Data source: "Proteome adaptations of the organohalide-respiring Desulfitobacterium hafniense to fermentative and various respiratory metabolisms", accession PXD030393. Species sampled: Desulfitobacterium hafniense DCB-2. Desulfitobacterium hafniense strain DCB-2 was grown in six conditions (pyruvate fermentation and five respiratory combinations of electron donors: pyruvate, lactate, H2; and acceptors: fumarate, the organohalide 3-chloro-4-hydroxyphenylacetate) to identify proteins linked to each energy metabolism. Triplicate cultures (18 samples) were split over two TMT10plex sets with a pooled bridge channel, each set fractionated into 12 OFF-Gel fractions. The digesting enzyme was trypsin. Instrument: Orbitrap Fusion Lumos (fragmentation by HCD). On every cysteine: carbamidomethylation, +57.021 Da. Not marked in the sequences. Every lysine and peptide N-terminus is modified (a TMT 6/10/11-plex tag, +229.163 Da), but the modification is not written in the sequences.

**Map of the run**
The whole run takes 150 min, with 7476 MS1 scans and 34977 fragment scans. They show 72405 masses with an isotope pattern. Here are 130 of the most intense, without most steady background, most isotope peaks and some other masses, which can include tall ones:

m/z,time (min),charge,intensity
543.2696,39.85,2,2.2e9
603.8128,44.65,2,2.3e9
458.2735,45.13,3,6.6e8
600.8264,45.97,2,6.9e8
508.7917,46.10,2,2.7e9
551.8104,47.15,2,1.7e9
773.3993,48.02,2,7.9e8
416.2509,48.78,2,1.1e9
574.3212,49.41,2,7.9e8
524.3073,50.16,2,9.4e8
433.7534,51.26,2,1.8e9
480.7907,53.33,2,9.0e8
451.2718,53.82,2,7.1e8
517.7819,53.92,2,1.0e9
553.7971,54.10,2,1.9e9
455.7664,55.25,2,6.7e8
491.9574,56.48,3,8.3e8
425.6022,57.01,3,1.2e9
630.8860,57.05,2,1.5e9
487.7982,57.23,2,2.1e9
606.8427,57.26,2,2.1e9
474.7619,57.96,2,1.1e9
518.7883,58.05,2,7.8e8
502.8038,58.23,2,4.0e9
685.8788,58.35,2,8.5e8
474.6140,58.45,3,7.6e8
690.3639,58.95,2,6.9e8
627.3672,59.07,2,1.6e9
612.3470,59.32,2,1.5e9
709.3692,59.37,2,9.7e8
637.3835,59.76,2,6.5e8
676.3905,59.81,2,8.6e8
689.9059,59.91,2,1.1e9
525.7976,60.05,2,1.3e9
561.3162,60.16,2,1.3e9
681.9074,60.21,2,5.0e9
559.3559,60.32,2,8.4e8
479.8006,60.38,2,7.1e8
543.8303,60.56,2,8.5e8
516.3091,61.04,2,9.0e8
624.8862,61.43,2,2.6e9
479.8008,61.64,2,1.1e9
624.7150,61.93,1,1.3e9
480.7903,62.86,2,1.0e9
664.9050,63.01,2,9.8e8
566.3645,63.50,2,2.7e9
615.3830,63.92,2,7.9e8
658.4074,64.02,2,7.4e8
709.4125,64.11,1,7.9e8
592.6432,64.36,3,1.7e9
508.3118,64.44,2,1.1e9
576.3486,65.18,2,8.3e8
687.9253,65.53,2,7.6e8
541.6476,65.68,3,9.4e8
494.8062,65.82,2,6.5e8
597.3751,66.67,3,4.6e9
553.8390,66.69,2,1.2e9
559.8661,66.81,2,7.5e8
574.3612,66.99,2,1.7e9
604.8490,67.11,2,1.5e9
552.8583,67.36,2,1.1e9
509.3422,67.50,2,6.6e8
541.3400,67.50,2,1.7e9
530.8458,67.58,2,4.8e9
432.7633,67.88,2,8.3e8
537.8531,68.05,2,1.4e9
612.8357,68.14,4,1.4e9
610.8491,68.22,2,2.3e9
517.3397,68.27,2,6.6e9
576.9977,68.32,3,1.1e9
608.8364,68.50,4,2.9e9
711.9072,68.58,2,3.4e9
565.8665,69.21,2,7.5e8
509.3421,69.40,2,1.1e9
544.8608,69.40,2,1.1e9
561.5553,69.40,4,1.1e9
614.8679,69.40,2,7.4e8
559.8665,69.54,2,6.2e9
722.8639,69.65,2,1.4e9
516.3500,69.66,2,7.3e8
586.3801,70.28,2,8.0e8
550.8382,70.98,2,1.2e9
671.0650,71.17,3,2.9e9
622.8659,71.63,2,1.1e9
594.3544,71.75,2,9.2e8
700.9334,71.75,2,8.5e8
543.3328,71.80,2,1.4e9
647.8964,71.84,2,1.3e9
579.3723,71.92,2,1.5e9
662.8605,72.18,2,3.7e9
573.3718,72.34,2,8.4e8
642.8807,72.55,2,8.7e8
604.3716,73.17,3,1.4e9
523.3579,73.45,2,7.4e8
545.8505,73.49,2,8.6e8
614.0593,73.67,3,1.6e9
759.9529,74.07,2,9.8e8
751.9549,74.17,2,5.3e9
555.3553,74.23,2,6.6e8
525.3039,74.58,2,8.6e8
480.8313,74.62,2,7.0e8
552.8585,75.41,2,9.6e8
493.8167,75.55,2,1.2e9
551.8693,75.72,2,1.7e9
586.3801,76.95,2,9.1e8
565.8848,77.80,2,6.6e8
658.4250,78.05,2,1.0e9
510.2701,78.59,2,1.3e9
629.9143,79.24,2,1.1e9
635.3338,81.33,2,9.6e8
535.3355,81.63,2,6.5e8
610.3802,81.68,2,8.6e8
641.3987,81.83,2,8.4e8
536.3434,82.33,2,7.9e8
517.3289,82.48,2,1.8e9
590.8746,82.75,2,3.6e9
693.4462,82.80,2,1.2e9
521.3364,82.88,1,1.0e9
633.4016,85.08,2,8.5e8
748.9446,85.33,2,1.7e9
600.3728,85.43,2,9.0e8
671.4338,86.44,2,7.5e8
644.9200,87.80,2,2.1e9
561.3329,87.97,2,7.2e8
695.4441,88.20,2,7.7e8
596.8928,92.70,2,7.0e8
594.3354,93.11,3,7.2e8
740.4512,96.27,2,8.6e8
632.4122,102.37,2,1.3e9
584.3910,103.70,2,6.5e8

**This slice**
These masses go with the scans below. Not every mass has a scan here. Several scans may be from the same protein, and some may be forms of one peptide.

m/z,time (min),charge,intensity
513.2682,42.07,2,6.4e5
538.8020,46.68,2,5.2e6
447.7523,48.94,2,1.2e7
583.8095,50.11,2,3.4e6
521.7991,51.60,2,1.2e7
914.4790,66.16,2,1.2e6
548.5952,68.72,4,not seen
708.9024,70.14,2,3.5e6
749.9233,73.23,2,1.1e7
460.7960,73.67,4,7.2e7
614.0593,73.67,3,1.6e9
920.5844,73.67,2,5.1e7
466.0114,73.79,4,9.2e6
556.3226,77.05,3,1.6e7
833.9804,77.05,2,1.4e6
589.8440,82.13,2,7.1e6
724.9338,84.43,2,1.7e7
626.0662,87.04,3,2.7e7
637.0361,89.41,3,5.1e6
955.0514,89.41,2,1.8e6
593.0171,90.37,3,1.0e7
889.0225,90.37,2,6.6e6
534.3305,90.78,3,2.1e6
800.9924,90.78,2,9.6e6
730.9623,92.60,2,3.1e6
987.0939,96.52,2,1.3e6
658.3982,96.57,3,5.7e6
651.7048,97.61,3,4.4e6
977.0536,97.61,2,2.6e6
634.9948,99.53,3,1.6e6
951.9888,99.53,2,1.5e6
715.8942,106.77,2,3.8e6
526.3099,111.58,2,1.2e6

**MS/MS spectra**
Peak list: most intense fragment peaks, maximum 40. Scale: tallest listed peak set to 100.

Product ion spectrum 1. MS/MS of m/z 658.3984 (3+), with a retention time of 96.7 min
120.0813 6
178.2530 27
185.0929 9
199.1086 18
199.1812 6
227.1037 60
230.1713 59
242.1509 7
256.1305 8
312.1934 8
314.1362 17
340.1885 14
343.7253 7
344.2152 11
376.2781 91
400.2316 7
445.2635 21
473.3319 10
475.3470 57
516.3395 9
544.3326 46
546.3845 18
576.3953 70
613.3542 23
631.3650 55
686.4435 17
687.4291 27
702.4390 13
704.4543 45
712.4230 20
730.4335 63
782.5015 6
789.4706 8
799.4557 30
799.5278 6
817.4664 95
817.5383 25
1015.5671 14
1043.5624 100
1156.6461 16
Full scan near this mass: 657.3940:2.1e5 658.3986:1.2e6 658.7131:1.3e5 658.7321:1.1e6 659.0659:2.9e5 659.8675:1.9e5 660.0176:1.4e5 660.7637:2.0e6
Leading candidate: NTVSVSPEILQTVK
Assignment confidence: 99%
Matched peaks:
120.0813 6 ?
178.2530 27 ?
185.0929 9 internal-SP
199.1086 18 internal-PE-CO
199.1812 6 ?
227.1037 60 internal-PE
230.1713 59 cleaved tag
242.1509 7 internal-LQ
256.1305 8 ?
312.1934 8 ?
314.1362 17 internal-SPE
340.1885 14 internal-PEI
343.7253 7 y4-H2O++
344.2152 11 b1
376.2781 91 y1
400.2316 7 ?
445.2635 21 b2
473.3319 10 ?
475.3470 57 y2
516.3395 9 a3
544.3326 46 b3
546.3845 18 ?
576.3953 70 y3
613.3542 23 b4-H2O
631.3650 55 b4
686.4435 17 y4-H2O
687.4291 27 y4-NH3
702.4390 13 a5
704.4543 45 y4
712.4230 20 b5-H2O
730.4335 63 b5
782.5015 6 ?
789.4706 8 a6
799.4557 30 b6-H2O
799.5278 6 y5-H2O
817.4664 95 b6
817.5383 25 y5
1015.5671 14 a8
1043.5624 100 b8
1156.6461 16 b9

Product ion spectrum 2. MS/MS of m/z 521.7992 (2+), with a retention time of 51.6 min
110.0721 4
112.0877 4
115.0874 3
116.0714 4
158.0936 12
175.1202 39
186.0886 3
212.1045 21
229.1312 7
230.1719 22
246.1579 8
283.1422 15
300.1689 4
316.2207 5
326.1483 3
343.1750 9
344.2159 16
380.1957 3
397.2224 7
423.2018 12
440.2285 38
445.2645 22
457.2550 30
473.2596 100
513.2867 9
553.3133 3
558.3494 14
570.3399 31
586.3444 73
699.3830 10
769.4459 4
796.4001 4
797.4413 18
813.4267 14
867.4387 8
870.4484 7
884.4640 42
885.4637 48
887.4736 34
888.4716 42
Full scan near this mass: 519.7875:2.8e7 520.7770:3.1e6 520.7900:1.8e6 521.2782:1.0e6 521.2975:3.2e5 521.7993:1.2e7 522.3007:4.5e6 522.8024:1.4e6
Leading candidate: NEIPNAR
Assignment confidence: 99%
Matched peaks:
110.0721 4 ?
112.0877 4 imm R-NH3
115.0874 3 ?
116.0714 4 ?
158.0936 12 y1-NH3
175.1202 39 y1
186.0886 3 internal-NA
212.1045 21 internal-PN
229.1312 7 y4++
230.1719 22 cleaved tag
246.1579 8 y2
283.1422 15 internal-PNA
300.1689 4 ?
316.2207 5 a1
326.1483 3 ?
343.1750 9 y3-NH3
344.2159 16 b1
380.1957 3 ?
397.2224 7 ?
423.2018 12 ?
440.2285 38 y4-NH3
445.2645 22 a2
457.2550 30 y4
473.2596 100 b2
513.2867 9 precursor-NH3++
553.3133 3 y5-NH3
558.3494 14 a3
570.3399 31 y5
586.3444 73 b3
699.3830 10 y6
769.4459 4 a5
796.4001 4 ?
797.4413 18 b5
813.4267 14 ?
867.4387 8 ?
870.4484 7 ?
884.4640 42 ?
885.4637 48 ?
887.4736 34 ?
888.4716 42 ?

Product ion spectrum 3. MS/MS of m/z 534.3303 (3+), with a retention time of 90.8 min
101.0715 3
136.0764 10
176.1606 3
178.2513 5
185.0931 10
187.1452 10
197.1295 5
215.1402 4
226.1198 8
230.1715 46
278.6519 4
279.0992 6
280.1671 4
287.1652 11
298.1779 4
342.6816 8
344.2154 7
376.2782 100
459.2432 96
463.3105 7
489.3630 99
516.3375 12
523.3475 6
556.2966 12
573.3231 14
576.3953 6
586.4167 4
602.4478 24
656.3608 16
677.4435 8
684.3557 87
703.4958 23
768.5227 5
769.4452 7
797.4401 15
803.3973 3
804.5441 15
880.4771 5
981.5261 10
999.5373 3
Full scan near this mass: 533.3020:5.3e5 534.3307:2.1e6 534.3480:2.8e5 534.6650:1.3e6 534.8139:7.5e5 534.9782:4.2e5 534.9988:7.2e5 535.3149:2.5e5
Leading candidate: NDPQLTTILK
Assignment confidence: 99%
Matched peaks:
101.0715 3 imm Q
136.0764 10 ?
176.1606 3 ?
178.2513 5 ?
185.0931 10 ?
187.1452 10 internal-LT-CO
197.1295 5 internal-LT-H2O
215.1402 4 internal-LT
226.1198 8 internal-PQ
230.1715 46 cleaved tag
278.6519 4 ?
279.0992 6 ?
280.1671 4 ?
287.1652 11 ?
298.1779 4 ?
342.6816 8 ?
344.2154 7 b1
376.2782 100 y1
459.2432 96 b2
463.3105 7 ?
489.3630 99 y2
516.3375 12 ?
523.3475 6 y7++
556.2966 12 b3
573.3231 14 ?
576.3953 6 ?
586.4167 4 ?
602.4478 24 y3
656.3608 16 a4
677.4435 8 ?
684.3557 87 b4
703.4958 23 y4
768.5227 5 ?
769.4452 7 a5
797.4401 15 b5
803.3973 3 ?
804.5441 15 y5
880.4771 5 b6-H2O
981.5261 10 b7-H2O
999.5373 3 b7

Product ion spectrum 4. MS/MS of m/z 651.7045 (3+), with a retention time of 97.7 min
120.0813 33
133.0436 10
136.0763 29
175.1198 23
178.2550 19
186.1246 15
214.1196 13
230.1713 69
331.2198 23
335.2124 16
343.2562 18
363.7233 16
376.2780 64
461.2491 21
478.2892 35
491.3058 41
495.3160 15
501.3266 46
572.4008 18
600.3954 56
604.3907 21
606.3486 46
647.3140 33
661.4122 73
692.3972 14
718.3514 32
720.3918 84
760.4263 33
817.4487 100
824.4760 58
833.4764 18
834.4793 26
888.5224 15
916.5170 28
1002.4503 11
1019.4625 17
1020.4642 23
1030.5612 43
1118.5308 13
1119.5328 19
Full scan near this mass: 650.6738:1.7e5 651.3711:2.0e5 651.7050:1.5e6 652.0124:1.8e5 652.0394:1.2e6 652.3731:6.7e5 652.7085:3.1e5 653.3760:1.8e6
Leading candidate: ITGVCGVNVYGLDK
Assignment confidence: 99%
Matched peaks:
120.0813 33 ?
133.0436 10 imm C(cam)
136.0763 29 imm Y
175.1198 23 ?
178.2550 19 ?
186.1246 15 internal-VN-CO
214.1196 13 internal-VN
230.1713 69 cleaved tag
331.2198 23 ?
335.2124 16 ?
343.2562 18 b1
363.7233 16 ?
376.2780 64 y1
461.2491 21 ?
478.2892 35 ?
491.3058 41 y2
495.3160 15 ?
501.3266 46 b3
572.4008 18 a4
600.3954 56 b4
604.3907 21 y3
606.3486 46 ?
647.3140 33 ?
661.4122 73 y4
692.3972 14 ?
718.3514 32 ?
720.3918 84 ?
760.4263 33 b5
817.4487 100 b6
824.4760 58 y5
833.4764 18 ?
834.4793 26 ?
888.5224 15 a7
916.5170 28 b7
1002.4503 11 ?
1019.4625 17 ?
1020.4642 23 ?
1030.5612 43 b8
1118.5308 13 ?
1119.5328 19 ?

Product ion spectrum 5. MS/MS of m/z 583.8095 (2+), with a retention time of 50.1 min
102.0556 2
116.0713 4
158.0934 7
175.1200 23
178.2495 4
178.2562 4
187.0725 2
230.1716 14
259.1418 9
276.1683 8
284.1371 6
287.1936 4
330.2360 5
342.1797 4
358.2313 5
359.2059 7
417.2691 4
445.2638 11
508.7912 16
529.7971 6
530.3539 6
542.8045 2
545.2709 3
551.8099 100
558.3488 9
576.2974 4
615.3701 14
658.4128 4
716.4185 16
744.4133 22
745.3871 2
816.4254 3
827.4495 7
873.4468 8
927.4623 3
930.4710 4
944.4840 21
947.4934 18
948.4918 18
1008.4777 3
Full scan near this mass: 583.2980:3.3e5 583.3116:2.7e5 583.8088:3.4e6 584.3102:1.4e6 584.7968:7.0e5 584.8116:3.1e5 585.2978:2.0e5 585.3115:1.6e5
Leading candidate: GASLGEM[Oxidation]TR
Assignment confidence: 99%
Matched peaks:
102.0556 2 imm E
116.0713 4 ?
158.0934 7 y1-NH3
175.1200 23 y1
178.2495 4 ?
178.2562 4 ?
187.0725 2 ?
230.1716 14 cleaved tag
259.1418 9 y2-NH3
276.1683 8 y2
284.1371 6 ?
287.1936 4 b1
330.2360 5 a2
342.1797 4 ?
358.2313 5 b2
359.2059 7 y3-CH4SO
417.2691 4 a3
445.2638 11 b3
508.7912 16 ?
529.7971 6 ?
530.3539 6 a4
542.8045 2 ?
545.2709 3 y5-CH4SO
551.8099 100 precursor-CH4SO++
558.3488 9 b4
576.2974 4 ?
615.3701 14 b5
658.4128 4 ?
716.4185 16 a6
744.4133 22 b6
745.3871 2 y7-CH4SO
816.4254 3 y8-CH4SO
827.4495 7 b7-CH4SO
873.4468 8 b7-H2O
927.4623 3 ?
930.4710 4 ?
944.4840 21 ?
947.4934 18 ?
948.4918 18 ?
1008.4777 3 ?

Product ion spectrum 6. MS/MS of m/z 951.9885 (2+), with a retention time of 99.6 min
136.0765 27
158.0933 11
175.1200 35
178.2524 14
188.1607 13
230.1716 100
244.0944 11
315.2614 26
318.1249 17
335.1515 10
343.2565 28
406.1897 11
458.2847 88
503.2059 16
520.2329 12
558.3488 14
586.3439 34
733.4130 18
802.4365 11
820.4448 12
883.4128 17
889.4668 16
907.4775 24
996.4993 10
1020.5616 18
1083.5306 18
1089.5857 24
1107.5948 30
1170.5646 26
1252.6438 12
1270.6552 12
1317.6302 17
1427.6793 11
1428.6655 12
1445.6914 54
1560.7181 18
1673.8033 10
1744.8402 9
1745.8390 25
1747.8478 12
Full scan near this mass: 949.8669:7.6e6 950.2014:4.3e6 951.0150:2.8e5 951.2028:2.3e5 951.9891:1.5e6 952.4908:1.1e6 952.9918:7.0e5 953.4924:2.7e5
Leading candidate: LDQFSSLSYINACR
Assignment confidence: 99%
Matched peaks:
136.0765 27 imm Y
158.0933 11 y1-NH3
175.1200 35 y1
178.2524 14 ?
188.1607 13 ?
230.1716 100 cleaved tag
244.0944 11 internal-DQ
315.2614 26 a1
318.1249 17 y2-NH3
335.1515 10 y2
343.2565 28 b1
406.1897 11 y3
458.2847 88 b2
503.2059 16 y4-NH3
520.2329 12 y4
558.3488 14 a3
586.3439 34 b3
733.4130 18 b4
802.4365 11 b5-H2O
820.4448 12 b5
883.4128 17 y7
889.4668 16 b6-H2O
907.4775 24 b6
996.4993 10 y8
1020.5616 18 b7
1083.5306 18 y9
1089.5857 24 b8-H2O
1107.5948 30 b8
1170.5646 26 y10
1252.6438 12 b9-H2O
1270.6552 12 b9
1317.6302 17 y11
1427.6793 11 y12-H2O
1428.6655 12 y12-NH3
1445.6914 54 y12
1560.7181 18 y13
1673.8033 10 ?
1744.8402 9 ?
1745.8390 25 ?
1747.8478 12 ?

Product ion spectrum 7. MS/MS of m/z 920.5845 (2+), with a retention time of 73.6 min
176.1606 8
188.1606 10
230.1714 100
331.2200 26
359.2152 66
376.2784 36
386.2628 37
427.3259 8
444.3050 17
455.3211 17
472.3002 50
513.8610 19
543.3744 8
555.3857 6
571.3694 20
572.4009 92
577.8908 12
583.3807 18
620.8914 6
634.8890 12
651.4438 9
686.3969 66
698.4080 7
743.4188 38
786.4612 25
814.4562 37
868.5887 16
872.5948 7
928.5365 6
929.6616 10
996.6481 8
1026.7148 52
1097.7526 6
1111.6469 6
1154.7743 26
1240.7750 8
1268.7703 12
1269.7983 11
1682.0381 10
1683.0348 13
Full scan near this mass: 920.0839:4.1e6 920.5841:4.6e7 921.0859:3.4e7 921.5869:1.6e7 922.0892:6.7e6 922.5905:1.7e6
Leading candidate: ELVDGAPKPVK
Assignment confidence: 99%
Matched peaks:
176.1606 8 ?
188.1606 10 ?
230.1714 100 cleaved tag
331.2200 26 a1
359.2152 66 b1
376.2784 36 y1
386.2628 37 ?
427.3259 8 internal-PK-CO
444.3050 17 a2
455.3211 17 internal-PK
472.3002 50 b2
513.8610 19 y5++
543.3744 8 a3
555.3857 6 ?
571.3694 20 b3
572.4009 92 y3
577.8908 12 y7++
583.3807 18 internal-GAPK
620.8914 6 ?
634.8890 12 b8++
651.4438 9 internal-PKPV
686.3969 66 b4
698.4080 7 ?
743.4188 38 b5
786.4612 25 a6
814.4562 37 b6
868.5887 16 ?
872.5948 7 ?
928.5365 6 ?
929.6616 10 y4
996.6481 8 ?
1026.7148 52 y5
1097.7526 6 y6
1111.6469 6 ?
1154.7743 26 y7
1240.7750 8 a8
1268.7703 12 b8
1269.7983 11 y8
1682.0381 10 ?
1683.0348 13 ?

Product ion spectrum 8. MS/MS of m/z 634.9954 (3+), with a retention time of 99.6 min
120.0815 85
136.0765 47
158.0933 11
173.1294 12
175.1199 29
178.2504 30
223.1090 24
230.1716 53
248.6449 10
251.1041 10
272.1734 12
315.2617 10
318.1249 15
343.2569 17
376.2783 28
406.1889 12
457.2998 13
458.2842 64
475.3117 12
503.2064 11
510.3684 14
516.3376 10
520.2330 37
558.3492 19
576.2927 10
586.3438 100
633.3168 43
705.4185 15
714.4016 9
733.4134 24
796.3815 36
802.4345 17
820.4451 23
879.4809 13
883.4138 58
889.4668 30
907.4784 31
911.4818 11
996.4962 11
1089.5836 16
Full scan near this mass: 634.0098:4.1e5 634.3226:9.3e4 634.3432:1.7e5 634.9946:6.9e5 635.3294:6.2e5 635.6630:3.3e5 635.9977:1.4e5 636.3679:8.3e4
The same neutral mass as scan 6, in a different charge state and at about the same time. Shared peaks include that scan's b4, b5, b6, y1, y3, y4, y7 and y8.
Leading candidate: LDQFSSLSYINACR
Assignment confidence: 99%
Matched peaks:
120.0815 85 imm F
136.0765 47 imm Y
158.0933 11 y1-NH3
173.1294 12 ?
175.1199 29 y1
178.2504 30 ?
223.1090 24 internal-SY-CO
230.1716 53 cleaved tag
248.6449 10 ?
251.1041 10 internal-SY
272.1734 12 ?
315.2617 10 a1
318.1249 15 y2-NH3
343.2569 17 b1
376.2783 28 ?
406.1889 12 y3
457.2998 13 ?
458.2842 64 b2
475.3117 12 ?
503.2064 11 y4-NH3
510.3684 14 ?
516.3376 10 ?
520.2330 37 y4
558.3492 19 a3
576.2927 10 ?
586.3438 100 b3
633.3168 43 y5
705.4185 15 a4
714.4016 9 ?
733.4134 24 b4
796.3815 36 y6
802.4345 17 b5-H2O
820.4451 23 b5
879.4809 13 a6
883.4138 58 y7
889.4668 30 b6-H2O
907.4784 31 b6
911.4818 11 ?
996.4962 11 y8
1089.5836 16 b8-H2O

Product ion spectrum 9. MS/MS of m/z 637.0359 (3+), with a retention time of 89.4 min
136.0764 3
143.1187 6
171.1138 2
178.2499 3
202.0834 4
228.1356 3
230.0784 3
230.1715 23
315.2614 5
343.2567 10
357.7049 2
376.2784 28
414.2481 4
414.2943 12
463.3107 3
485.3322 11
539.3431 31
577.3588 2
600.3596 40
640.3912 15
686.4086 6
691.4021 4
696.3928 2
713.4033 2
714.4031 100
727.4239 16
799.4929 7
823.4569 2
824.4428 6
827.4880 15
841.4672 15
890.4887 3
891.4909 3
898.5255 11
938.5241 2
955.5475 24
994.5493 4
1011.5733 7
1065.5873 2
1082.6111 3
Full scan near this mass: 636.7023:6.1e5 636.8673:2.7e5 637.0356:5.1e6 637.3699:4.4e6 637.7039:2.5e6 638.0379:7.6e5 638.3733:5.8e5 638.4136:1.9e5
Leading candidate: IAADNIAGLNSTYK
Assignment confidence: 99%
Matched peaks:
136.0764 3 imm Y
143.1187 6 internal-GL-CO
171.1138 2 internal-GL
178.2499 3 ?
202.0834 4 internal-NS
228.1356 3 internal-NI
230.0784 3 internal-DN
230.1715 23 cleaved tag
315.2614 5 a1
343.2567 10 b1
357.7049 2 ?
376.2784 28 y1
414.2481 4 ?
414.2943 12 b2
463.3107 3 ?
485.3322 11 b3
539.3431 31 y2
577.3588 2 ?
600.3596 40 b4
640.3912 15 y3
686.4086 6 a5
691.4021 4 ?
696.3928 2 b5-H2O
713.4033 2 ?
714.4031 100 b5
727.4239 16 y4
799.4929 7 a6
823.4569 2 y5-H2O
824.4428 6 y5-NH3
827.4880 15 b6
841.4672 15 y5
890.4887 3 ?
891.4909 3 ?
898.5255 11 b7
938.5241 2 b8-NH3
955.5475 24 b8
994.5493 4 y7-NH3
1011.5733 7 y7
1065.5873 2 y8-NH3
1082.6111 3 y8

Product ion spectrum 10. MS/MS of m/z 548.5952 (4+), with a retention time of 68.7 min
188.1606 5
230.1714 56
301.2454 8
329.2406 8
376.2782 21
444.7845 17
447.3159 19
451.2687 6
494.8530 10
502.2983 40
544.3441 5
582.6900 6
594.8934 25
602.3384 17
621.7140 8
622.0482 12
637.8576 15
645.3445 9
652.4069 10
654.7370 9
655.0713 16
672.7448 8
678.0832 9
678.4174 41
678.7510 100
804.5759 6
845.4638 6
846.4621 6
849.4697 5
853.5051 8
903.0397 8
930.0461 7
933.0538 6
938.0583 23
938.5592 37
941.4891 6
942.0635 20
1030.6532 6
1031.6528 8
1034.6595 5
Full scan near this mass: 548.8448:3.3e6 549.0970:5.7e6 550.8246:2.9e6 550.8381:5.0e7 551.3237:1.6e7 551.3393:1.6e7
Leading candidate: VSKDDAEAIKAK
Assignment confidence: 99%
Matched peaks:
188.1606 5 ?
230.1714 56 cleaved tag
301.2454 8 a1
329.2406 8 b1
376.2782 21 y1
444.7845 17 b4++
447.3159 19 y2
451.2687 6 ?
494.8530 10 y5++
502.2983 40 b5++
544.3441 5 precursor-NH3++++
582.6900 6 ?
594.8934 25 y7++
602.3384 17 b7++
621.7140 8 y11+++
622.0482 12 y11+++ iso1
637.8576 15 b8++
645.3445 9 ?
652.4069 10 y8++
654.7370 9 ?
655.0713 16 ?
672.7448 8 ?
678.0832 9 ?
678.4174 41 ?
678.7510 100 ?
804.5759 6 y3
845.4638 6 ?
846.4621 6 ?
849.4697 5 ?
853.5051 8 ?
903.0397 8 ?
930.0461 7 ?
933.0538 6 ?
938.0583 23 ?
938.5592 37 ?
941.4891 6 ?
942.0635 20 ?
1030.6532 6 ?
1031.6528 8 ?
1034.6595 5 ?

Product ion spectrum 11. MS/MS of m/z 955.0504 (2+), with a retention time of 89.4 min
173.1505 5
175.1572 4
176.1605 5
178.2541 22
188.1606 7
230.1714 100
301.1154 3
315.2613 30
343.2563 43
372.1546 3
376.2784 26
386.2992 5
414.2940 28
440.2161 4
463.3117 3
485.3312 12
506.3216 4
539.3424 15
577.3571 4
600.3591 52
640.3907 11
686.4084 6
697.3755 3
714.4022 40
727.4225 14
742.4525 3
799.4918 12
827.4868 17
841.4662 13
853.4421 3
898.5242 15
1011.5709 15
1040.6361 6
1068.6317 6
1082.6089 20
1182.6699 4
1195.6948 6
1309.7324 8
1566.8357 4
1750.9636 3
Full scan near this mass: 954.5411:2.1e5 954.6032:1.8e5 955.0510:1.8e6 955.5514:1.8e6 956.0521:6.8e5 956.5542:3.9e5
Same neutral mass as scan 9, in a different charge state and at about the same time. Shared peaks include scan 9's b7, y1, y2, y3, y4, y5, y7 and y8.
Leading candidate: IAADNIAGLNSTYK
Assignment confidence: 99%
Matched peaks:
173.1505 5 ?
175.1572 4 ?
176.1605 5 ?
178.2541 22 ?
188.1606 7 ?
230.1714 100 cleaved tag
301.1154 3 internal-ADN
315.2613 30 a1
343.2563 43 b1
372.1546 3 internal-AADN
376.2784 26 y1
386.2992 5 a2
414.2940 28 b2
440.2161 4 ?
463.3117 3 ?
485.3312 12 b3
506.3216 4 ?
539.3424 15 y2
577.3571 4 ?
600.3591 52 b4
640.3907 11 y3
686.4084 6 a5
697.3755 3 b5-NH3
714.4022 40 b5
727.4225 14 y4
742.4525 3 ?
799.4918 12 a6
827.4868 17 b6
841.4662 13 y5
853.4421 3 ?
898.5242 15 b7
1011.5709 15 y7
1040.6361 6 a9
1068.6317 6 b9
1082.6089 20 y8
1182.6699 4 b10
1195.6948 6 y9
1309.7324 8 y10
1566.8357 4 y13
1750.9636 3 ?

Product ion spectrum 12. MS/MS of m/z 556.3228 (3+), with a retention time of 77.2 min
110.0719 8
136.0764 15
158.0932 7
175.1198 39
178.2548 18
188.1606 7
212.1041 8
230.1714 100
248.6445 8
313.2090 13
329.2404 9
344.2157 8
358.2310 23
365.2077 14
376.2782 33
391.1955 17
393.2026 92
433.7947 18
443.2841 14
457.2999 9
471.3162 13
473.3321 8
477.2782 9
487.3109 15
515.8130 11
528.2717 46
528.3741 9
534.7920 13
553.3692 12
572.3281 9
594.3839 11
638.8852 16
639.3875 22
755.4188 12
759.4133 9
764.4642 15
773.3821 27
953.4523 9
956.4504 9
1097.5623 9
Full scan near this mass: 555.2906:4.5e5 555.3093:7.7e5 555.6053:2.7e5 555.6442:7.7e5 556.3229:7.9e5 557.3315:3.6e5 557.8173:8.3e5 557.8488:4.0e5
Leading candidate: ALRPNIPGIDSER
Assignment confidence: 90%
Matched peaks:
110.0719 8 ?
136.0764 15 ?
158.0932 7 y1-NH3
175.1198 39 y1
178.2548 18 ?
188.1606 7 ?
212.1041 8 ?
230.1714 100 cleaved tag
248.6445 8 ?
313.2090 13 ?
329.2404 9 ?
344.2157 8 ?
358.2310 23 ?
365.2077 14 ?
376.2782 33 ?
391.1955 17 y3
393.2026 92 ?
433.7947 18 ?
443.2841 14 ?
457.2999 9 ?
471.3162 13 ?
473.3321 8 ?
477.2782 9 ?
487.3109 15 b7-H2O++
515.8130 11 ?
528.2717 46 ?
528.3741 9 ?
534.7920 13 ?
553.3692 12 b3-NH3
572.3281 9 ?
594.3839 11 ?
638.8852 16 b10++
639.3875 22 b10++ iso1
755.4188 12 ?
759.4133 9 ?
764.4642 15 b5-NH3
773.3821 27 y7
953.4523 9 ?
956.4504 9 ?
1097.5623 9 y10

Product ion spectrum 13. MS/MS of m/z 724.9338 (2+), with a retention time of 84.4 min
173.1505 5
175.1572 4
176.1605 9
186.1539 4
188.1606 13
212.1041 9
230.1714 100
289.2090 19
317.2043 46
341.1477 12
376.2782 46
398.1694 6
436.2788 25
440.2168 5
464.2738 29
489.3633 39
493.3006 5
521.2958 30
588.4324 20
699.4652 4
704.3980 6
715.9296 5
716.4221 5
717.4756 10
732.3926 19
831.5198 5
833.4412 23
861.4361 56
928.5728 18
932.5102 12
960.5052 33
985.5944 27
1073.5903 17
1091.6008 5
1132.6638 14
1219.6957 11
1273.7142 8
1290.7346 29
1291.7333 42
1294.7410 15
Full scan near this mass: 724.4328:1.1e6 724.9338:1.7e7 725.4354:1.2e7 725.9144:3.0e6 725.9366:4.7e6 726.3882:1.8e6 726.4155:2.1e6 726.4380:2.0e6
Leading candidate: SFGPNEVLK
Assignment confidence: 99%
Matched peaks:
173.1505 5 ?
175.1572 4 ?
176.1605 9 ?
186.1539 4 ?
188.1606 13 ?
212.1041 9 internal-PN
230.1714 100 cleaved tag
289.2090 19 a1
317.2043 46 b1
341.1477 12 internal-PNE
376.2782 46 y1
398.1694 6 internal-GPNE
436.2788 25 a2
440.2168 5 internal-PNEV
464.2738 29 b2
489.3633 39 y2
493.3006 5 y7++
521.2958 30 b3
588.4324 20 y3
699.4652 4 y4-H2O
704.3980 6 a5
715.9296 5 precursor-H2O++
716.4221 5 precursor-NH3++
717.4756 10 y4
732.3926 19 b5
831.5198 5 y5
833.4412 23 a6
861.4361 56 b6
928.5728 18 y6
932.5102 12 a7
960.5052 33 b7
985.5944 27 y7
1073.5903 17 b8
1091.6008 5 ?
1132.6638 14 y8
1219.6957 11 ?
1273.7142 8 ?
1290.7346 29 ?
1291.7333 42 ?
1294.7410 15 ?

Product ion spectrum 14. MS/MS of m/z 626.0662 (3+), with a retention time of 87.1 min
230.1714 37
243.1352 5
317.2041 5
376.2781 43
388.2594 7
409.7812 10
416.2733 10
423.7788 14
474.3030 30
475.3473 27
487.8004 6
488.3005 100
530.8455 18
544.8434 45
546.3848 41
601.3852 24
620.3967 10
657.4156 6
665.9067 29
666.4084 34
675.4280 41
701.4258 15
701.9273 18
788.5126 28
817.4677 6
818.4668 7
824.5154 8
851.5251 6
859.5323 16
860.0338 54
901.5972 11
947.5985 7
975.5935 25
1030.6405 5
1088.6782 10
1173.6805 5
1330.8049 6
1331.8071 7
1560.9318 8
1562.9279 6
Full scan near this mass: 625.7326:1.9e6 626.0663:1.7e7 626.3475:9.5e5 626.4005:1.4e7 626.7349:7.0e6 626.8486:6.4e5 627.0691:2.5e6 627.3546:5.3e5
Leading candidate: SKTAEILEAVK
Assignment confidence: 99%
Matched peaks:
230.1714 37 cleaved tag
243.1352 5 internal-EI
317.2041 5 b1
376.2781 43 y1
388.2594 7 b3++
409.7812 10 ?
416.2733 10 ?
423.7788 14 b4++
474.3030 30 ?
475.3473 27 y2
487.8004 6 ?
488.3005 100 b5++
530.8455 18 ?
544.8434 45 b6++
546.3848 41 y3
601.3852 24 b7++
620.3967 10 precursor-NH3+++
657.4156 6 y4-H2O
665.9067 29 b8++
666.4084 34 b8++ iso1
675.4280 41 y4
701.4258 15 b9++
701.9273 18 b9++ iso1
788.5126 28 y5
817.4677 6 ?
818.4668 7 ?
824.5154 8 ?
851.5251 6 ?
859.5323 16 ?
860.0338 54 ?
901.5972 11 y6
947.5985 7 a5
975.5935 25 b5
1030.6405 5 y7
1088.6782 10 b6
1173.6805 5 ?
1330.8049 6 b8
1331.8071 7 b8 iso1
1560.9318 8 ?
1562.9279 6 ?

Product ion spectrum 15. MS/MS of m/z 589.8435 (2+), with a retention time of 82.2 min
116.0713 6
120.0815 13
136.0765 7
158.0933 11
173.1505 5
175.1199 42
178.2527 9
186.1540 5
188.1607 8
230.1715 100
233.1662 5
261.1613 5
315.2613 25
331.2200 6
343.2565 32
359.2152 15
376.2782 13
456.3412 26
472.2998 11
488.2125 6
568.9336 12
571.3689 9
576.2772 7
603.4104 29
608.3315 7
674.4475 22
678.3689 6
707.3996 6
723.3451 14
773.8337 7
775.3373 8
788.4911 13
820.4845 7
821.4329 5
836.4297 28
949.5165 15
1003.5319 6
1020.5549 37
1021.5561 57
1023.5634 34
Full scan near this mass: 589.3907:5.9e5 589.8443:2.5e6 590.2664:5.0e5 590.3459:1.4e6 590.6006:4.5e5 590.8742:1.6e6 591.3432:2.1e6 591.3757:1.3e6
Leading candidate: ILFANSER
Assignment confidence: 99%
Matched peaks:
116.0713 6 ?
120.0815 13 imm F
136.0765 7 ?
158.0933 11 y1-NH3
173.1505 5 ?
175.1199 42 y1
178.2527 9 ?
186.1540 5 ?
188.1607 8 ?
230.1715 100 cleaved tag
233.1662 5 ?
261.1613 5 ?
315.2613 25 a1
331.2200 6 ?
343.2565 32 b1
359.2152 15 ?
376.2782 13 ?
456.3412 26 b2
472.2998 11 ?
488.2125 6 y4-NH3
568.9336 12 ?
571.3689 9 ?
576.2772 7 y5
603.4104 29 b3
608.3315 7 ?
674.4475 22 b4
678.3689 6 ?
707.3996 6 ?
723.3451 14 y6
773.8337 7 ?
775.3373 8 ?
788.4911 13 b5
820.4845 7 ?
821.4329 5 ?
836.4297 28 y7
949.5165 15 ?
1003.5319 6 ?
1020.5549 37 ?
1021.5561 57 ?
1023.5634 34 ?

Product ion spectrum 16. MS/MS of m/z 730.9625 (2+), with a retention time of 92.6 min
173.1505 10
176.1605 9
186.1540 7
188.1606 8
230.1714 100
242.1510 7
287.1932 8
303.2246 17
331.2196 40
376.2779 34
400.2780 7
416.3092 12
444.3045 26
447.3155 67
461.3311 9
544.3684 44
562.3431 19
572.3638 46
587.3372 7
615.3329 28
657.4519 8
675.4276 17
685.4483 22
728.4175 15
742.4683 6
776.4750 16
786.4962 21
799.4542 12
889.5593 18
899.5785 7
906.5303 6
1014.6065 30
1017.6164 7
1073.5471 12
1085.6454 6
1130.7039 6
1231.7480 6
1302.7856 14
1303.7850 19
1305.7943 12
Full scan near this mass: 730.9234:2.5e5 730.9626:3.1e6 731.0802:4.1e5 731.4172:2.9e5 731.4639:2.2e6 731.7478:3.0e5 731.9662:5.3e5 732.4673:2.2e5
Leading candidate: TLQLTLDAK
Assignment confidence: 99%
Matched peaks:
173.1505 10 ?
176.1605 9 ?
186.1540 7 ?
188.1606 8 ?
230.1714 100 cleaved tag
242.1510 7 internal-LQ
287.1932 8 ?
303.2246 17 a1
331.2196 40 b1
376.2779 34 y1
400.2780 7 ?
416.3092 12 a2
444.3045 26 b2
447.3155 67 y2
461.3311 9 ?
544.3684 44 a3
562.3431 19 y3
572.3638 46 b3
587.3372 7 ?
615.3329 28 ?
657.4519 8 a4
675.4276 17 y4
685.4483 22 b4
728.4175 15 ?
742.4683 6 ?
776.4750 16 y5
786.4962 21 b5
799.4542 12 ?
889.5593 18 y6
899.5785 7 b6
906.5303 6 ?
1014.6065 30 b7
1017.6164 7 y7
1073.5471 12 ?
1085.6454 6 b8
1130.7039 6 y8
1231.7480 6 ?
1302.7856 14 ?
1303.7850 19 ?
1305.7943 12 ?

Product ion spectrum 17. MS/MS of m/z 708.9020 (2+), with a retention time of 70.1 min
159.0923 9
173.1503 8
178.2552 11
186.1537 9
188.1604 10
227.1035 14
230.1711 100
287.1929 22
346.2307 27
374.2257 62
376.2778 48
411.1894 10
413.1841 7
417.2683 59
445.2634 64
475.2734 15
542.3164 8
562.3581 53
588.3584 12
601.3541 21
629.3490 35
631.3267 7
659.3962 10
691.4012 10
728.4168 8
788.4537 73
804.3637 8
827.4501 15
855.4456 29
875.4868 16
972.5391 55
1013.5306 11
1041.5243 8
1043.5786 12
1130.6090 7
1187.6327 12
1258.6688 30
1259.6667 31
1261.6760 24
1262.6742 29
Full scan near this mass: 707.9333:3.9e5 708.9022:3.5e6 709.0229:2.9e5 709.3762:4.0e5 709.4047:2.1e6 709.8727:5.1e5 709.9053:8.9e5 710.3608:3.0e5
Leading candidate: GSAPSPEWK
Assignment confidence: 99%
Matched peaks:
159.0923 9 imm W
173.1503 8 ?
178.2552 11 ?
186.1537 9 ?
188.1604 10 ?
227.1035 14 internal-PE
230.1711 100 cleaved tag
287.1929 22 b1
346.2307 27 a2
374.2257 62 b2
376.2778 48 y1
411.1894 10 internal-PSPE
413.1841 7 internal-PEW
417.2683 59 a3
445.2634 64 b3
475.2734 15 ?
542.3164 8 b4
562.3581 53 y2
588.3584 12 ?
601.3541 21 a5
629.3490 35 b5
631.3267 7 ?
659.3962 10 ?
691.4012 10 y3
728.4168 8 ?
788.4537 73 y4
804.3637 8 ?
827.4501 15 a7
855.4456 29 b7
875.4868 16 y5
972.5391 55 y6
1013.5306 11 a8
1041.5243 8 b8
1043.5786 12 y7
1130.6090 7 y8
1187.6327 12 ?
1258.6688 30 ?
1259.6667 31 ?
1261.6760 24 ?
1262.6742 29 ?

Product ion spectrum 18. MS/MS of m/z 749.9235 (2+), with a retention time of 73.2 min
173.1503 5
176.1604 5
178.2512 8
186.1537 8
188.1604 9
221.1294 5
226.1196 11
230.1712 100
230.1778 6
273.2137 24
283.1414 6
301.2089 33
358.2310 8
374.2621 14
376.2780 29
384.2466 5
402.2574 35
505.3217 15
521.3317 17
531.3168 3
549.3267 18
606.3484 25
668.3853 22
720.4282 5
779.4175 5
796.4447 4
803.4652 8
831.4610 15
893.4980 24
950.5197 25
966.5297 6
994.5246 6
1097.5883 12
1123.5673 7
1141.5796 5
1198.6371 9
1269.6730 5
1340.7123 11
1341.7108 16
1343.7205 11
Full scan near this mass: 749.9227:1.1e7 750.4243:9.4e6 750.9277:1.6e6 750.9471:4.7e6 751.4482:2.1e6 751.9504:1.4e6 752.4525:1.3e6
Leading candidate: ATFGPQYEK
Assignment confidence: 99%
Matched peaks:
173.1503 5 ?
176.1604 5 ?
178.2512 8 ?
186.1537 8 ?
188.1604 9 ?
221.1294 5 ?
226.1196 11 internal-PQ
230.1712 100 cleaved tag
230.1778 6 ?
273.2137 24 a1
283.1414 6 internal-GPQ
301.2089 33 b1
358.2310 8 ?
374.2621 14 a2
376.2780 29 y1
384.2466 5 b2-H2O
402.2574 35 b2
505.3217 15 y2
521.3317 17 a3
531.3168 3 b3-H2O
549.3267 18 b3
606.3484 25 b4
668.3853 22 y3
720.4282 5 ?
779.4175 5 y4-NH3
796.4447 4 y4
803.4652 8 a6
831.4610 15 b6
893.4980 24 y5
950.5197 25 y6
966.5297 6 a7
994.5246 6 b7
1097.5883 12 y7
1123.5673 7 b8
1141.5796 5 ?
1198.6371 9 y8
1269.6730 5 ?
1340.7123 11 ?
1341.7108 16 ?
1343.7205 11 ?

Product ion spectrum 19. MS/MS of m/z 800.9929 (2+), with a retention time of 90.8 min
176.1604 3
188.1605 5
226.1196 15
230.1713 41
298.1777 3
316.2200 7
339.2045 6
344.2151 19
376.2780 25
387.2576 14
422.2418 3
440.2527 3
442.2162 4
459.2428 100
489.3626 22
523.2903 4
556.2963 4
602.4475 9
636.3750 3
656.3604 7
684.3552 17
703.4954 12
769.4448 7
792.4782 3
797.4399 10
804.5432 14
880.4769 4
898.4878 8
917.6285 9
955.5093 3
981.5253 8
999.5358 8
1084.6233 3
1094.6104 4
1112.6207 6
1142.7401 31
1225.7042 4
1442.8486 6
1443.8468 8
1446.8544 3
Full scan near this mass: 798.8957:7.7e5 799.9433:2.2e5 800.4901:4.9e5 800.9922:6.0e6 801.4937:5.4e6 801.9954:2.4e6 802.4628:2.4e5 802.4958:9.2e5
The same neutral mass as scan 3, at another charge and at about the same time. Shared peaks include that scan's b4, b5, b7, y1, y2, y3, y4 and y5.
Leading candidate: NDPQLTTILK
Assignment confidence: 99%
Matched peaks:
176.1604 3 ?
188.1605 5 ?
226.1196 15 internal-PQ
230.1713 41 cleaved tag
298.1777 3 ?
316.2200 7 a1
339.2045 6 internal-PQL
344.2151 19 b1
376.2780 25 y1
387.2576 14 ?
422.2418 3 ?
440.2527 3 internal-PQLT
442.2162 4 b2-NH3
459.2428 100 b2
489.3626 22 y2
523.2903 4 ?
556.2963 4 b3
602.4475 9 y3
636.3750 3 ?
656.3604 7 a4
684.3552 17 b4
703.4954 12 y4
769.4448 7 a5
792.4782 3 precursor-NH3++
797.4399 10 b5
804.5432 14 y5
880.4769 4 b6-H2O
898.4878 8 b6
917.6285 9 y6
955.5093 3 ?
981.5253 8 b7-H2O
999.5358 8 b7
1084.6233 3 a8
1094.6104 4 b8-H2O
1112.6207 6 b8
1142.7401 31 y8
1225.7042 4 b9
1442.8486 6 ?
1443.8468 8 ?
1446.8544 3 ?

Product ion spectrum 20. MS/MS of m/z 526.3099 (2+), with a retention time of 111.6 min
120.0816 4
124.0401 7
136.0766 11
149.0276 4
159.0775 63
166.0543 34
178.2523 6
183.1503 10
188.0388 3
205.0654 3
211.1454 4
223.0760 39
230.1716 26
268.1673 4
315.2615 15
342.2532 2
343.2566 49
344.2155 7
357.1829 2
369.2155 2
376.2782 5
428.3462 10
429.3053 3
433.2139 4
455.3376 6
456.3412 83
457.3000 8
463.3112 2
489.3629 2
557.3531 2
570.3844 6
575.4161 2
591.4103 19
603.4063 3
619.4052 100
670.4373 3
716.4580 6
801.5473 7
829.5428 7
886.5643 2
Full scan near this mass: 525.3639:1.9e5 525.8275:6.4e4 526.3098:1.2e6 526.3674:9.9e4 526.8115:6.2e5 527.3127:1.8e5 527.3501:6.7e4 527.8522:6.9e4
Leading candidate: LLYPLGM[Oxidation]
Assignment confidence: 99%
Matched peaks:
120.0816 4 ?
124.0401 7 ?
136.0766 11 imm Y
149.0276 4 ?
159.0775 63 y2-CH4SO
166.0543 34 y1
178.2523 6 ?
183.1503 10 internal-PL-CO
188.0388 3 ?
205.0654 3 y2-H2O
211.1454 4 internal-PL
223.0760 39 y2
230.1716 26 cleaved tag
268.1673 4 internal-PLG
315.2615 15 a1
342.2532 2 ?
343.2566 49 b1
344.2155 7 ?
357.1829 2 ?
369.2155 2 y4-CH4SO
376.2782 5 ?
428.3462 10 a2
429.3053 3 ?
433.2139 4 y4
455.3376 6 ?
456.3412 83 b2
457.3000 8 ?
463.3112 2 ?
489.3629 2 ?
557.3531 2 ?
570.3844 6 ?
575.4161 2 ?
591.4103 19 a3
603.4063 3 ?
619.4052 100 b3
670.4373 3 ?
716.4580 6 b4
801.5473 7 a5
829.5428 7 b5
886.5643 2 b6

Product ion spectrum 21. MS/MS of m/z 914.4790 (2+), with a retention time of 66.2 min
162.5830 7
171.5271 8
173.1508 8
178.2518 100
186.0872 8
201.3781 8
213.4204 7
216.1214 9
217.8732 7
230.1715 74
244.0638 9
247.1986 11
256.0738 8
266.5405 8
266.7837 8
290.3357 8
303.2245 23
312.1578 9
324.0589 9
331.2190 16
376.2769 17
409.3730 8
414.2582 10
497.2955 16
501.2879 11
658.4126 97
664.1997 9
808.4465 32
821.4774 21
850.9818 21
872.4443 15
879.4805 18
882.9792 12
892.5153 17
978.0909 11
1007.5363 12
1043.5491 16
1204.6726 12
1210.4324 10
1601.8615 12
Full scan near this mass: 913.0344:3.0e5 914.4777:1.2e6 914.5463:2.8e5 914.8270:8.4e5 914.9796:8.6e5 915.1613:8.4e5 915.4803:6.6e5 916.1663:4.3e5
Leading candidate: TM[Oxidation]M[Oxidation]PVDAYPGQK
Assignment confidence: 99%
Matched peaks:
162.5830 7 ?
171.5271 8 ?
173.1508 8 ?
178.2518 100 ?
186.0872 8 ?
201.3781 8 ?
213.4204 7 ?
216.1214 9 ?
217.8732 7 ?
230.1715 74 cleaved tag
244.0638 9 ?
247.1986 11 ?
256.0738 8 ?
266.5405 8 ?
266.7837 8 ?
290.3357 8 ?
303.2245 23 a1
312.1578 9 internal-PVD
324.0589 9 ?
331.2190 16 b1
376.2769 17 y1
409.3730 8 ?
414.2582 10 b2-CH4SO
497.2955 16 ?
501.2879 11 ?
658.4126 97 y4
664.1997 9 ?
808.4465 32 ?
821.4774 21 y5
850.9818 21 ?
872.4443 15 b6-CH4SO
879.4805 18 ?
882.9792 12 ?
892.5153 17 y6
978.0909 11 ?
1007.5363 12 y7
1043.5491 16 ?
1204.6726 12 ?
1210.4324 10 ?
1601.8615 12 ?

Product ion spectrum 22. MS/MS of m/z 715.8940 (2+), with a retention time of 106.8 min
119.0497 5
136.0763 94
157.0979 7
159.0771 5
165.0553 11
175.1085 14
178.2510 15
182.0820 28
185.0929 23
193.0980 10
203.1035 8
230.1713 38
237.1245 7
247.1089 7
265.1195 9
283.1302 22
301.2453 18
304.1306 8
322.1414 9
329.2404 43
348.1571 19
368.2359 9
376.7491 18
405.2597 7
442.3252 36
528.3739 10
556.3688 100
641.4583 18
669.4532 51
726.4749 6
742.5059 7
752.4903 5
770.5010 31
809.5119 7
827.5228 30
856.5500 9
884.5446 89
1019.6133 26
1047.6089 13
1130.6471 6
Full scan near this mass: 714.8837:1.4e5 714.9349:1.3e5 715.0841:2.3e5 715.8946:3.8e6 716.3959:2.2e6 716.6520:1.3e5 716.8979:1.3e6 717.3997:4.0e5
Leading candidate: VLNLTGGYTTY
Assignment confidence: 99%
Matched peaks:
119.0497 5 ?
136.0763 94 imm Y
157.0979 7 ?
159.0771 5 internal-TG
165.0553 11 ?
175.1085 14 internal-TT-CO
178.2510 15 ?
182.0820 28 y1
185.0929 23 internal-TT-H2O
193.0980 10 ?
203.1035 8 internal-TT
230.1713 38 cleaved tag
237.1245 7 ?
247.1089 7 ?
265.1195 9 y2-H2O
283.1302 22 y2
301.2453 18 a1
304.1306 8 internal-GYT-H2O
322.1414 9 internal-GYT
329.2404 43 b1
348.1571 19 ?
368.2359 9 ?
376.7491 18 ?
405.2597 7 ?
442.3252 36 b2
528.3739 10 a3
556.3688 100 b3
641.4583 18 a4
669.4532 51 b4
726.4749 6 ?
742.5059 7 a5
752.4903 5 b5-H2O
770.5010 31 b5
809.5119 7 b6-H2O
827.5228 30 b6
856.5500 9 a7
884.5446 89 b7
1019.6133 26 a8
1047.6089 13 b8
1130.6471 6 b9-H2O

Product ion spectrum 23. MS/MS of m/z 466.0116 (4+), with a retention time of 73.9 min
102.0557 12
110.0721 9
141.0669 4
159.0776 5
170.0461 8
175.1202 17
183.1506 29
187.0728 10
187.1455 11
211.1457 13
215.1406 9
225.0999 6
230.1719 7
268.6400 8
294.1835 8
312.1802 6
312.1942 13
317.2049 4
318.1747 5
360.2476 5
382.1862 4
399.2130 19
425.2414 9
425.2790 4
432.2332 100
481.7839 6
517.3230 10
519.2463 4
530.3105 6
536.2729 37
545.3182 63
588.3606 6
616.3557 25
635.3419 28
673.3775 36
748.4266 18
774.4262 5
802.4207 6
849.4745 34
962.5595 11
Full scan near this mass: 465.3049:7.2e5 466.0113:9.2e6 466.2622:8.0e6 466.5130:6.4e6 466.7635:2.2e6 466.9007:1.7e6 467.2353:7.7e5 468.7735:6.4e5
Leading candidate: SDLAGEPLTLVHSHR
Assignment confidence: 99%
Matched peaks:
102.0557 12 imm E
110.0721 9 imm H
141.0669 4 ?
159.0776 5 internal-GE-CO
170.0461 8 ?
175.1202 17 y1
183.1506 29 internal-PL-CO
187.0728 10 internal-GE
187.1455 11 internal-LT-CO
211.1457 13 internal-PL
215.1406 9 internal-LT
225.0999 6 internal-HS
230.1719 7 cleaved tag
268.6400 8 y4++
294.1835 8 internal-PLT-H2O
312.1802 6 y2
312.1942 13 internal-PLT
317.2049 4 b1
318.1747 5 y5++
360.2476 5 ?
382.1862 4 y3-NH3
399.2130 19 y3
425.2414 9 y7++
425.2790 4 internal-PLTL
432.2332 100 b2
481.7839 6 y8++
517.3230 10 a3
519.2463 4 y4-NH3
530.3105 6 y9++
536.2729 37 y4
545.3182 63 b3
588.3606 6 a4
616.3557 25 b4
635.3419 28 y5
673.3775 36 b5
748.4266 18 y6
774.4262 5 a6
802.4207 6 b6
849.4745 34 y7
962.5595 11 y8

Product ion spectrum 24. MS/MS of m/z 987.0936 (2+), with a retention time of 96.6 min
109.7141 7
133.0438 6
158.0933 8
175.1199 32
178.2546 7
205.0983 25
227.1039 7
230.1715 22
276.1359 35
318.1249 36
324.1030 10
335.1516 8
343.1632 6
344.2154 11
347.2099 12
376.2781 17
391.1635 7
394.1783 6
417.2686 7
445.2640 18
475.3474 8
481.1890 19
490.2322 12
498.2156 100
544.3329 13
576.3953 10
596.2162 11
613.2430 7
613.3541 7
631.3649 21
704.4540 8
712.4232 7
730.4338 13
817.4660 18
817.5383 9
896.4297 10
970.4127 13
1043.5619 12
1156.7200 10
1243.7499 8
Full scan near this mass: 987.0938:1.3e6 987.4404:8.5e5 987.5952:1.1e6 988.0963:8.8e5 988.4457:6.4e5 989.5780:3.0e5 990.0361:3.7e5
The same neutral mass as scan 1, in a different charge state and at about the same time. Shared peaks include that scan's b5, b6, b8, y1, y2, y3, y4 and y5.
Leading candidate: NTVSVSPEILQTVK
Assignment confidence: 99%
Matched peaks:
109.7141 7 ?
133.0438 6 ?
158.0933 8 ?
175.1199 32 ?
178.2546 7 ?
205.0983 25 ?
227.1039 7 ?
230.1715 22 cleaved tag
276.1359 35 ?
318.1249 36 ?
324.1030 10 ?
335.1516 8 ?
343.1632 6 ?
344.2154 11 b1
347.2099 12 ?
376.2781 17 y1
391.1635 7 ?
394.1783 6 ?
417.2686 7 a2
445.2640 18 b2
475.3474 8 y2
481.1890 19 ?
490.2322 12 ?
498.2156 100 ?
544.3329 13 b3
576.3953 10 y3
596.2162 11 ?
613.2430 7 ?
613.3541 7 b4-H2O
631.3649 21 b4
704.4540 8 y4
712.4232 7 b5-H2O
730.4338 13 b5
817.4660 18 b6
817.5383 9 y5
896.4297 10 ?
970.4127 13 ?
1043.5619 12 b8
1156.7200 10 y8
1243.7499 8 y9

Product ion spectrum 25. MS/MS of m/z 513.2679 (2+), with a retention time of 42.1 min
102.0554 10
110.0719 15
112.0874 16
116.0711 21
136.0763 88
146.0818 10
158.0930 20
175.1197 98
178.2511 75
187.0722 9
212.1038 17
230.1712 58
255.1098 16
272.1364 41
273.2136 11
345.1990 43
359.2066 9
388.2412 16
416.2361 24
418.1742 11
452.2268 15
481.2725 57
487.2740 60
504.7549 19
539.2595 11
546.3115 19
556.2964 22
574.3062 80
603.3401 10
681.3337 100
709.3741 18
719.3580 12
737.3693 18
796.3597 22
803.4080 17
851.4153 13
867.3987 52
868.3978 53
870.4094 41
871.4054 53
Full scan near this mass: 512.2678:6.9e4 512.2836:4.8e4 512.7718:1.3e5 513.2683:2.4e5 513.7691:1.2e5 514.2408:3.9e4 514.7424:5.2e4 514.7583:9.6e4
Leading candidate: DAASYNR
Assignment confidence: 99%
Matched peaks:
102.0554 10 ?
110.0719 15 ?
112.0874 16 imm R-NH3
116.0711 21 ?
136.0763 88 imm Y
146.0818 10 ?
158.0930 20 y1-NH3
175.1197 98 y1
178.2511 75 ?
187.0722 9 ?
212.1038 17 ?
230.1712 58 cleaved tag
255.1098 16 ?
272.1364 41 y2-NH3
273.2136 11 ?
345.1990 43 b1
359.2066 9 ?
388.2412 16 a2
416.2361 24 b2
418.1742 11 ?
452.2268 15 y3
481.2725 57 ?
487.2740 60 b3
504.7549 19 precursor-NH3++
539.2595 11 y4
546.3115 19 a4
556.2964 22 b4-H2O
574.3062 80 b4
603.3401 10 ?
681.3337 100 y6
709.3741 18 a5
719.3580 12 b5-H2O
737.3693 18 b5
796.3597 22 ?
803.4080 17 ?
851.4153 13 b6
867.3987 52 ?
868.3978 53 ?
870.4094 41 ?
871.4054 53 ?

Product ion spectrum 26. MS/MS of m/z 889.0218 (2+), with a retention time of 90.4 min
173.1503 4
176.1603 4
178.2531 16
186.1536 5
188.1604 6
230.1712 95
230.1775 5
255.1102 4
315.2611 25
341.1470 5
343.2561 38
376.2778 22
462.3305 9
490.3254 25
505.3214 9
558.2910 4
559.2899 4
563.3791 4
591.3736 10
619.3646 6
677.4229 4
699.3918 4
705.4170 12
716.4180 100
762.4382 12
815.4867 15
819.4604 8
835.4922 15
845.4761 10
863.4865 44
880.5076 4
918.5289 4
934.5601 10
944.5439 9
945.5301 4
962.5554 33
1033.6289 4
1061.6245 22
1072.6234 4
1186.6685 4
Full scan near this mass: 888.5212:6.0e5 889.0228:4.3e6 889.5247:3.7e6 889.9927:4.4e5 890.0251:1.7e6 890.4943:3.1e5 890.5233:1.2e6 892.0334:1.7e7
Leading candidate: LFTNGTVVPNEK
Assignment confidence: 99%
Matched peaks:
173.1503 4 ?
176.1603 4 ?
178.2531 16 ?
186.1536 5 ?
188.1604 6 ?
230.1712 95 cleaved tag
230.1775 5 ?
255.1102 4 ?
315.2611 25 a1
341.1470 5 internal-PNE
343.2561 38 b1
376.2778 22 y1
462.3305 9 a2
490.3254 25 b2
505.3214 9 y2
558.2910 4 ?
559.2899 4 ?
563.3791 4 a3
591.3736 10 b3
619.3646 6 y3
677.4229 4 a4
699.3918 4 y4-NH3
705.4170 12 b4
716.4180 100 y4
762.4382 12 b5
815.4867 15 y5
819.4604 8 ?
835.4922 15 a6
845.4761 10 b6-H2O
863.4865 44 b6
880.5076 4 precursor-NH3++
918.5289 4 ?
934.5601 10 a7
944.5439 9 b7-H2O
945.5301 4 b7-NH3
962.5554 33 b7
1033.6289 4 a8
1061.6245 22 b8
1072.6234 4 y8
1186.6685 4 y9

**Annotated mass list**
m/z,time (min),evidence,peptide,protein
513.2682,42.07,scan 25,DAASYNR,Penicillin-binding protein 2 (B8FVF1)
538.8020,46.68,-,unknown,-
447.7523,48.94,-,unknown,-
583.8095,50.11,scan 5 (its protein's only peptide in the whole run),GASLGEM[Oxidation]TR,Pyruvate phosphate dikinase PEP/pyruvate-binding (B8FPE4) (rests on one peptide)
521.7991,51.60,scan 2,NEIPNAR,Flagellar protein FlaG protein (B8FTS7)
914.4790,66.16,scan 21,TM[Oxidation]M[Oxidation]PVDAYPGQK,Flagellar protein FlaG protein (B8FTS7)
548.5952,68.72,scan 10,VSKDDAEAIKAK,rplL
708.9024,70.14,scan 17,GSAPSPEWK,Penicillin-binding protein 2 (B8FVF1)
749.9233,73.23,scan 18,ATFGPQYEK,Penicillin-binding protein 2 (B8FVF1)
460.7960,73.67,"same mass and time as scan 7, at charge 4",ELVDGAPKPVK,rplL
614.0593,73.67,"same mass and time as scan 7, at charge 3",ELVDGAPKPVK,rplL
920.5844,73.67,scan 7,ELVDGAPKPVK,rplL
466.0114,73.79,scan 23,SDLAGEPLTLVHSHR,gatA
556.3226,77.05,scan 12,ALRPNIPGIDSER,FAD-dependent pyridine nucleotide-disulphide oxidoreductase (B8FP32)
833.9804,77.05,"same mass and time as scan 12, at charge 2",ALRPNIPGIDSER,FAD-dependent pyridine nucleotide-disulphide oxidoreductase (B8FP32)
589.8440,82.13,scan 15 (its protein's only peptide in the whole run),ILFANSER,GCN5-related N-acetyltransferase (B8G008) (rests on one peptide)
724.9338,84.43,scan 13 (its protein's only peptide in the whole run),SFGPNEVLK,ABC transporter related (B8FT95) (rests on one peptide)
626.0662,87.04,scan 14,SKTAEILEAVK,rplL
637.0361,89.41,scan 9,IAADNIAGLNSTYK,FAD-dependent pyridine nucleotide-disulphide oxidoreductase (B8FP32)
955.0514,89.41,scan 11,IAADNIAGLNSTYK,FAD-dependent pyridine nucleotide-disulphide oxidoreductase (B8FP32)
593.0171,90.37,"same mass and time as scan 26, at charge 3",LFTNGTVVPNEK,Radical SAM domain protein (B8FTU4)
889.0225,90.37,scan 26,LFTNGTVVPNEK,Radical SAM domain protein (B8FTU4)
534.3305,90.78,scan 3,NDPQLTTILK,"Transcriptional regulator, XRE family (B8FWR5)"
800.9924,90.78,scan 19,NDPQLTTILK,"Transcriptional regulator, XRE family (B8FWR5)"
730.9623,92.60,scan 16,TLQLTLDAK,Penicillin-binding protein 2 (B8FVF1)
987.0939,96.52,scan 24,NTVSVSPEILQTVK,Penicillin-binding protein 2 (B8FVF1)
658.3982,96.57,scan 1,NTVSVSPEILQTVK,Penicillin-binding protein 2 (B8FVF1)
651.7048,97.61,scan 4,ITGVCGVNVYGLDK,Radical SAM domain protein (B8FTU4)
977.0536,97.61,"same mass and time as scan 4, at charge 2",ITGVCGVNVYGLDK,Radical SAM domain protein (B8FTU4)
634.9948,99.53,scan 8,LDQFSSLSYINACR,Radical SAM domain protein (B8FTU4)
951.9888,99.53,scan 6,LDQFSSLSYINACR,Radical SAM domain protein (B8FTU4)
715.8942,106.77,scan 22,VLNLTGGYTTY,FAD-dependent pyridine nucleotide-disulphide oxidoreductase (B8FP32)
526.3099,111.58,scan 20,LLYPLGM[Oxidation],"Transcriptional regulator, XRE family (B8FWR5)"

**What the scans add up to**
- Scans 1, 16, 17, 18, 24 and 25: 5 peptides of Penicillin-binding protein 2 (Dhaf_4348, B8FVF1). These scans cover residues 262-270, 340-346, 456-464, 466-474 and 590-603 of its 697 residues.
- Scans 2 and 21: 2 peptides of Flagellar protein FlaG protein (Dhaf_4161, B8FTS7). These scans cover residues 14-25 and 41-47 of its 125 residues.
- Scans 3, 19 and 20: 2 peptides of Transcriptional regulator, XRE family (Dhaf_4562, B8FWR5). These scans cover residues 66-82 of its 98 residues.
- Scans 4, 6, 8 and 26: 3 peptides of Radical SAM domain protein (Dhaf_4178, B8FTU4). These scans cover residues 72-85, 274-285 and 409-422 of its 440 residues.
- Scans 7, 10 and 14: 3 peptides of Large ribosomal subunit protein bL12 (rplL, B8G1V3). These scans cover residues 2-12, 89-99 and 102-113 of its 124 residues.
- Scans 9, 11, 12 and 22: 3 peptides of FAD-dependent pyridine nucleotide-disulphide oxidoreductase (Dhaf_1505, B8FP32). These scans cover residues 117-129, 311-324 and 531-541 of its 581 residues.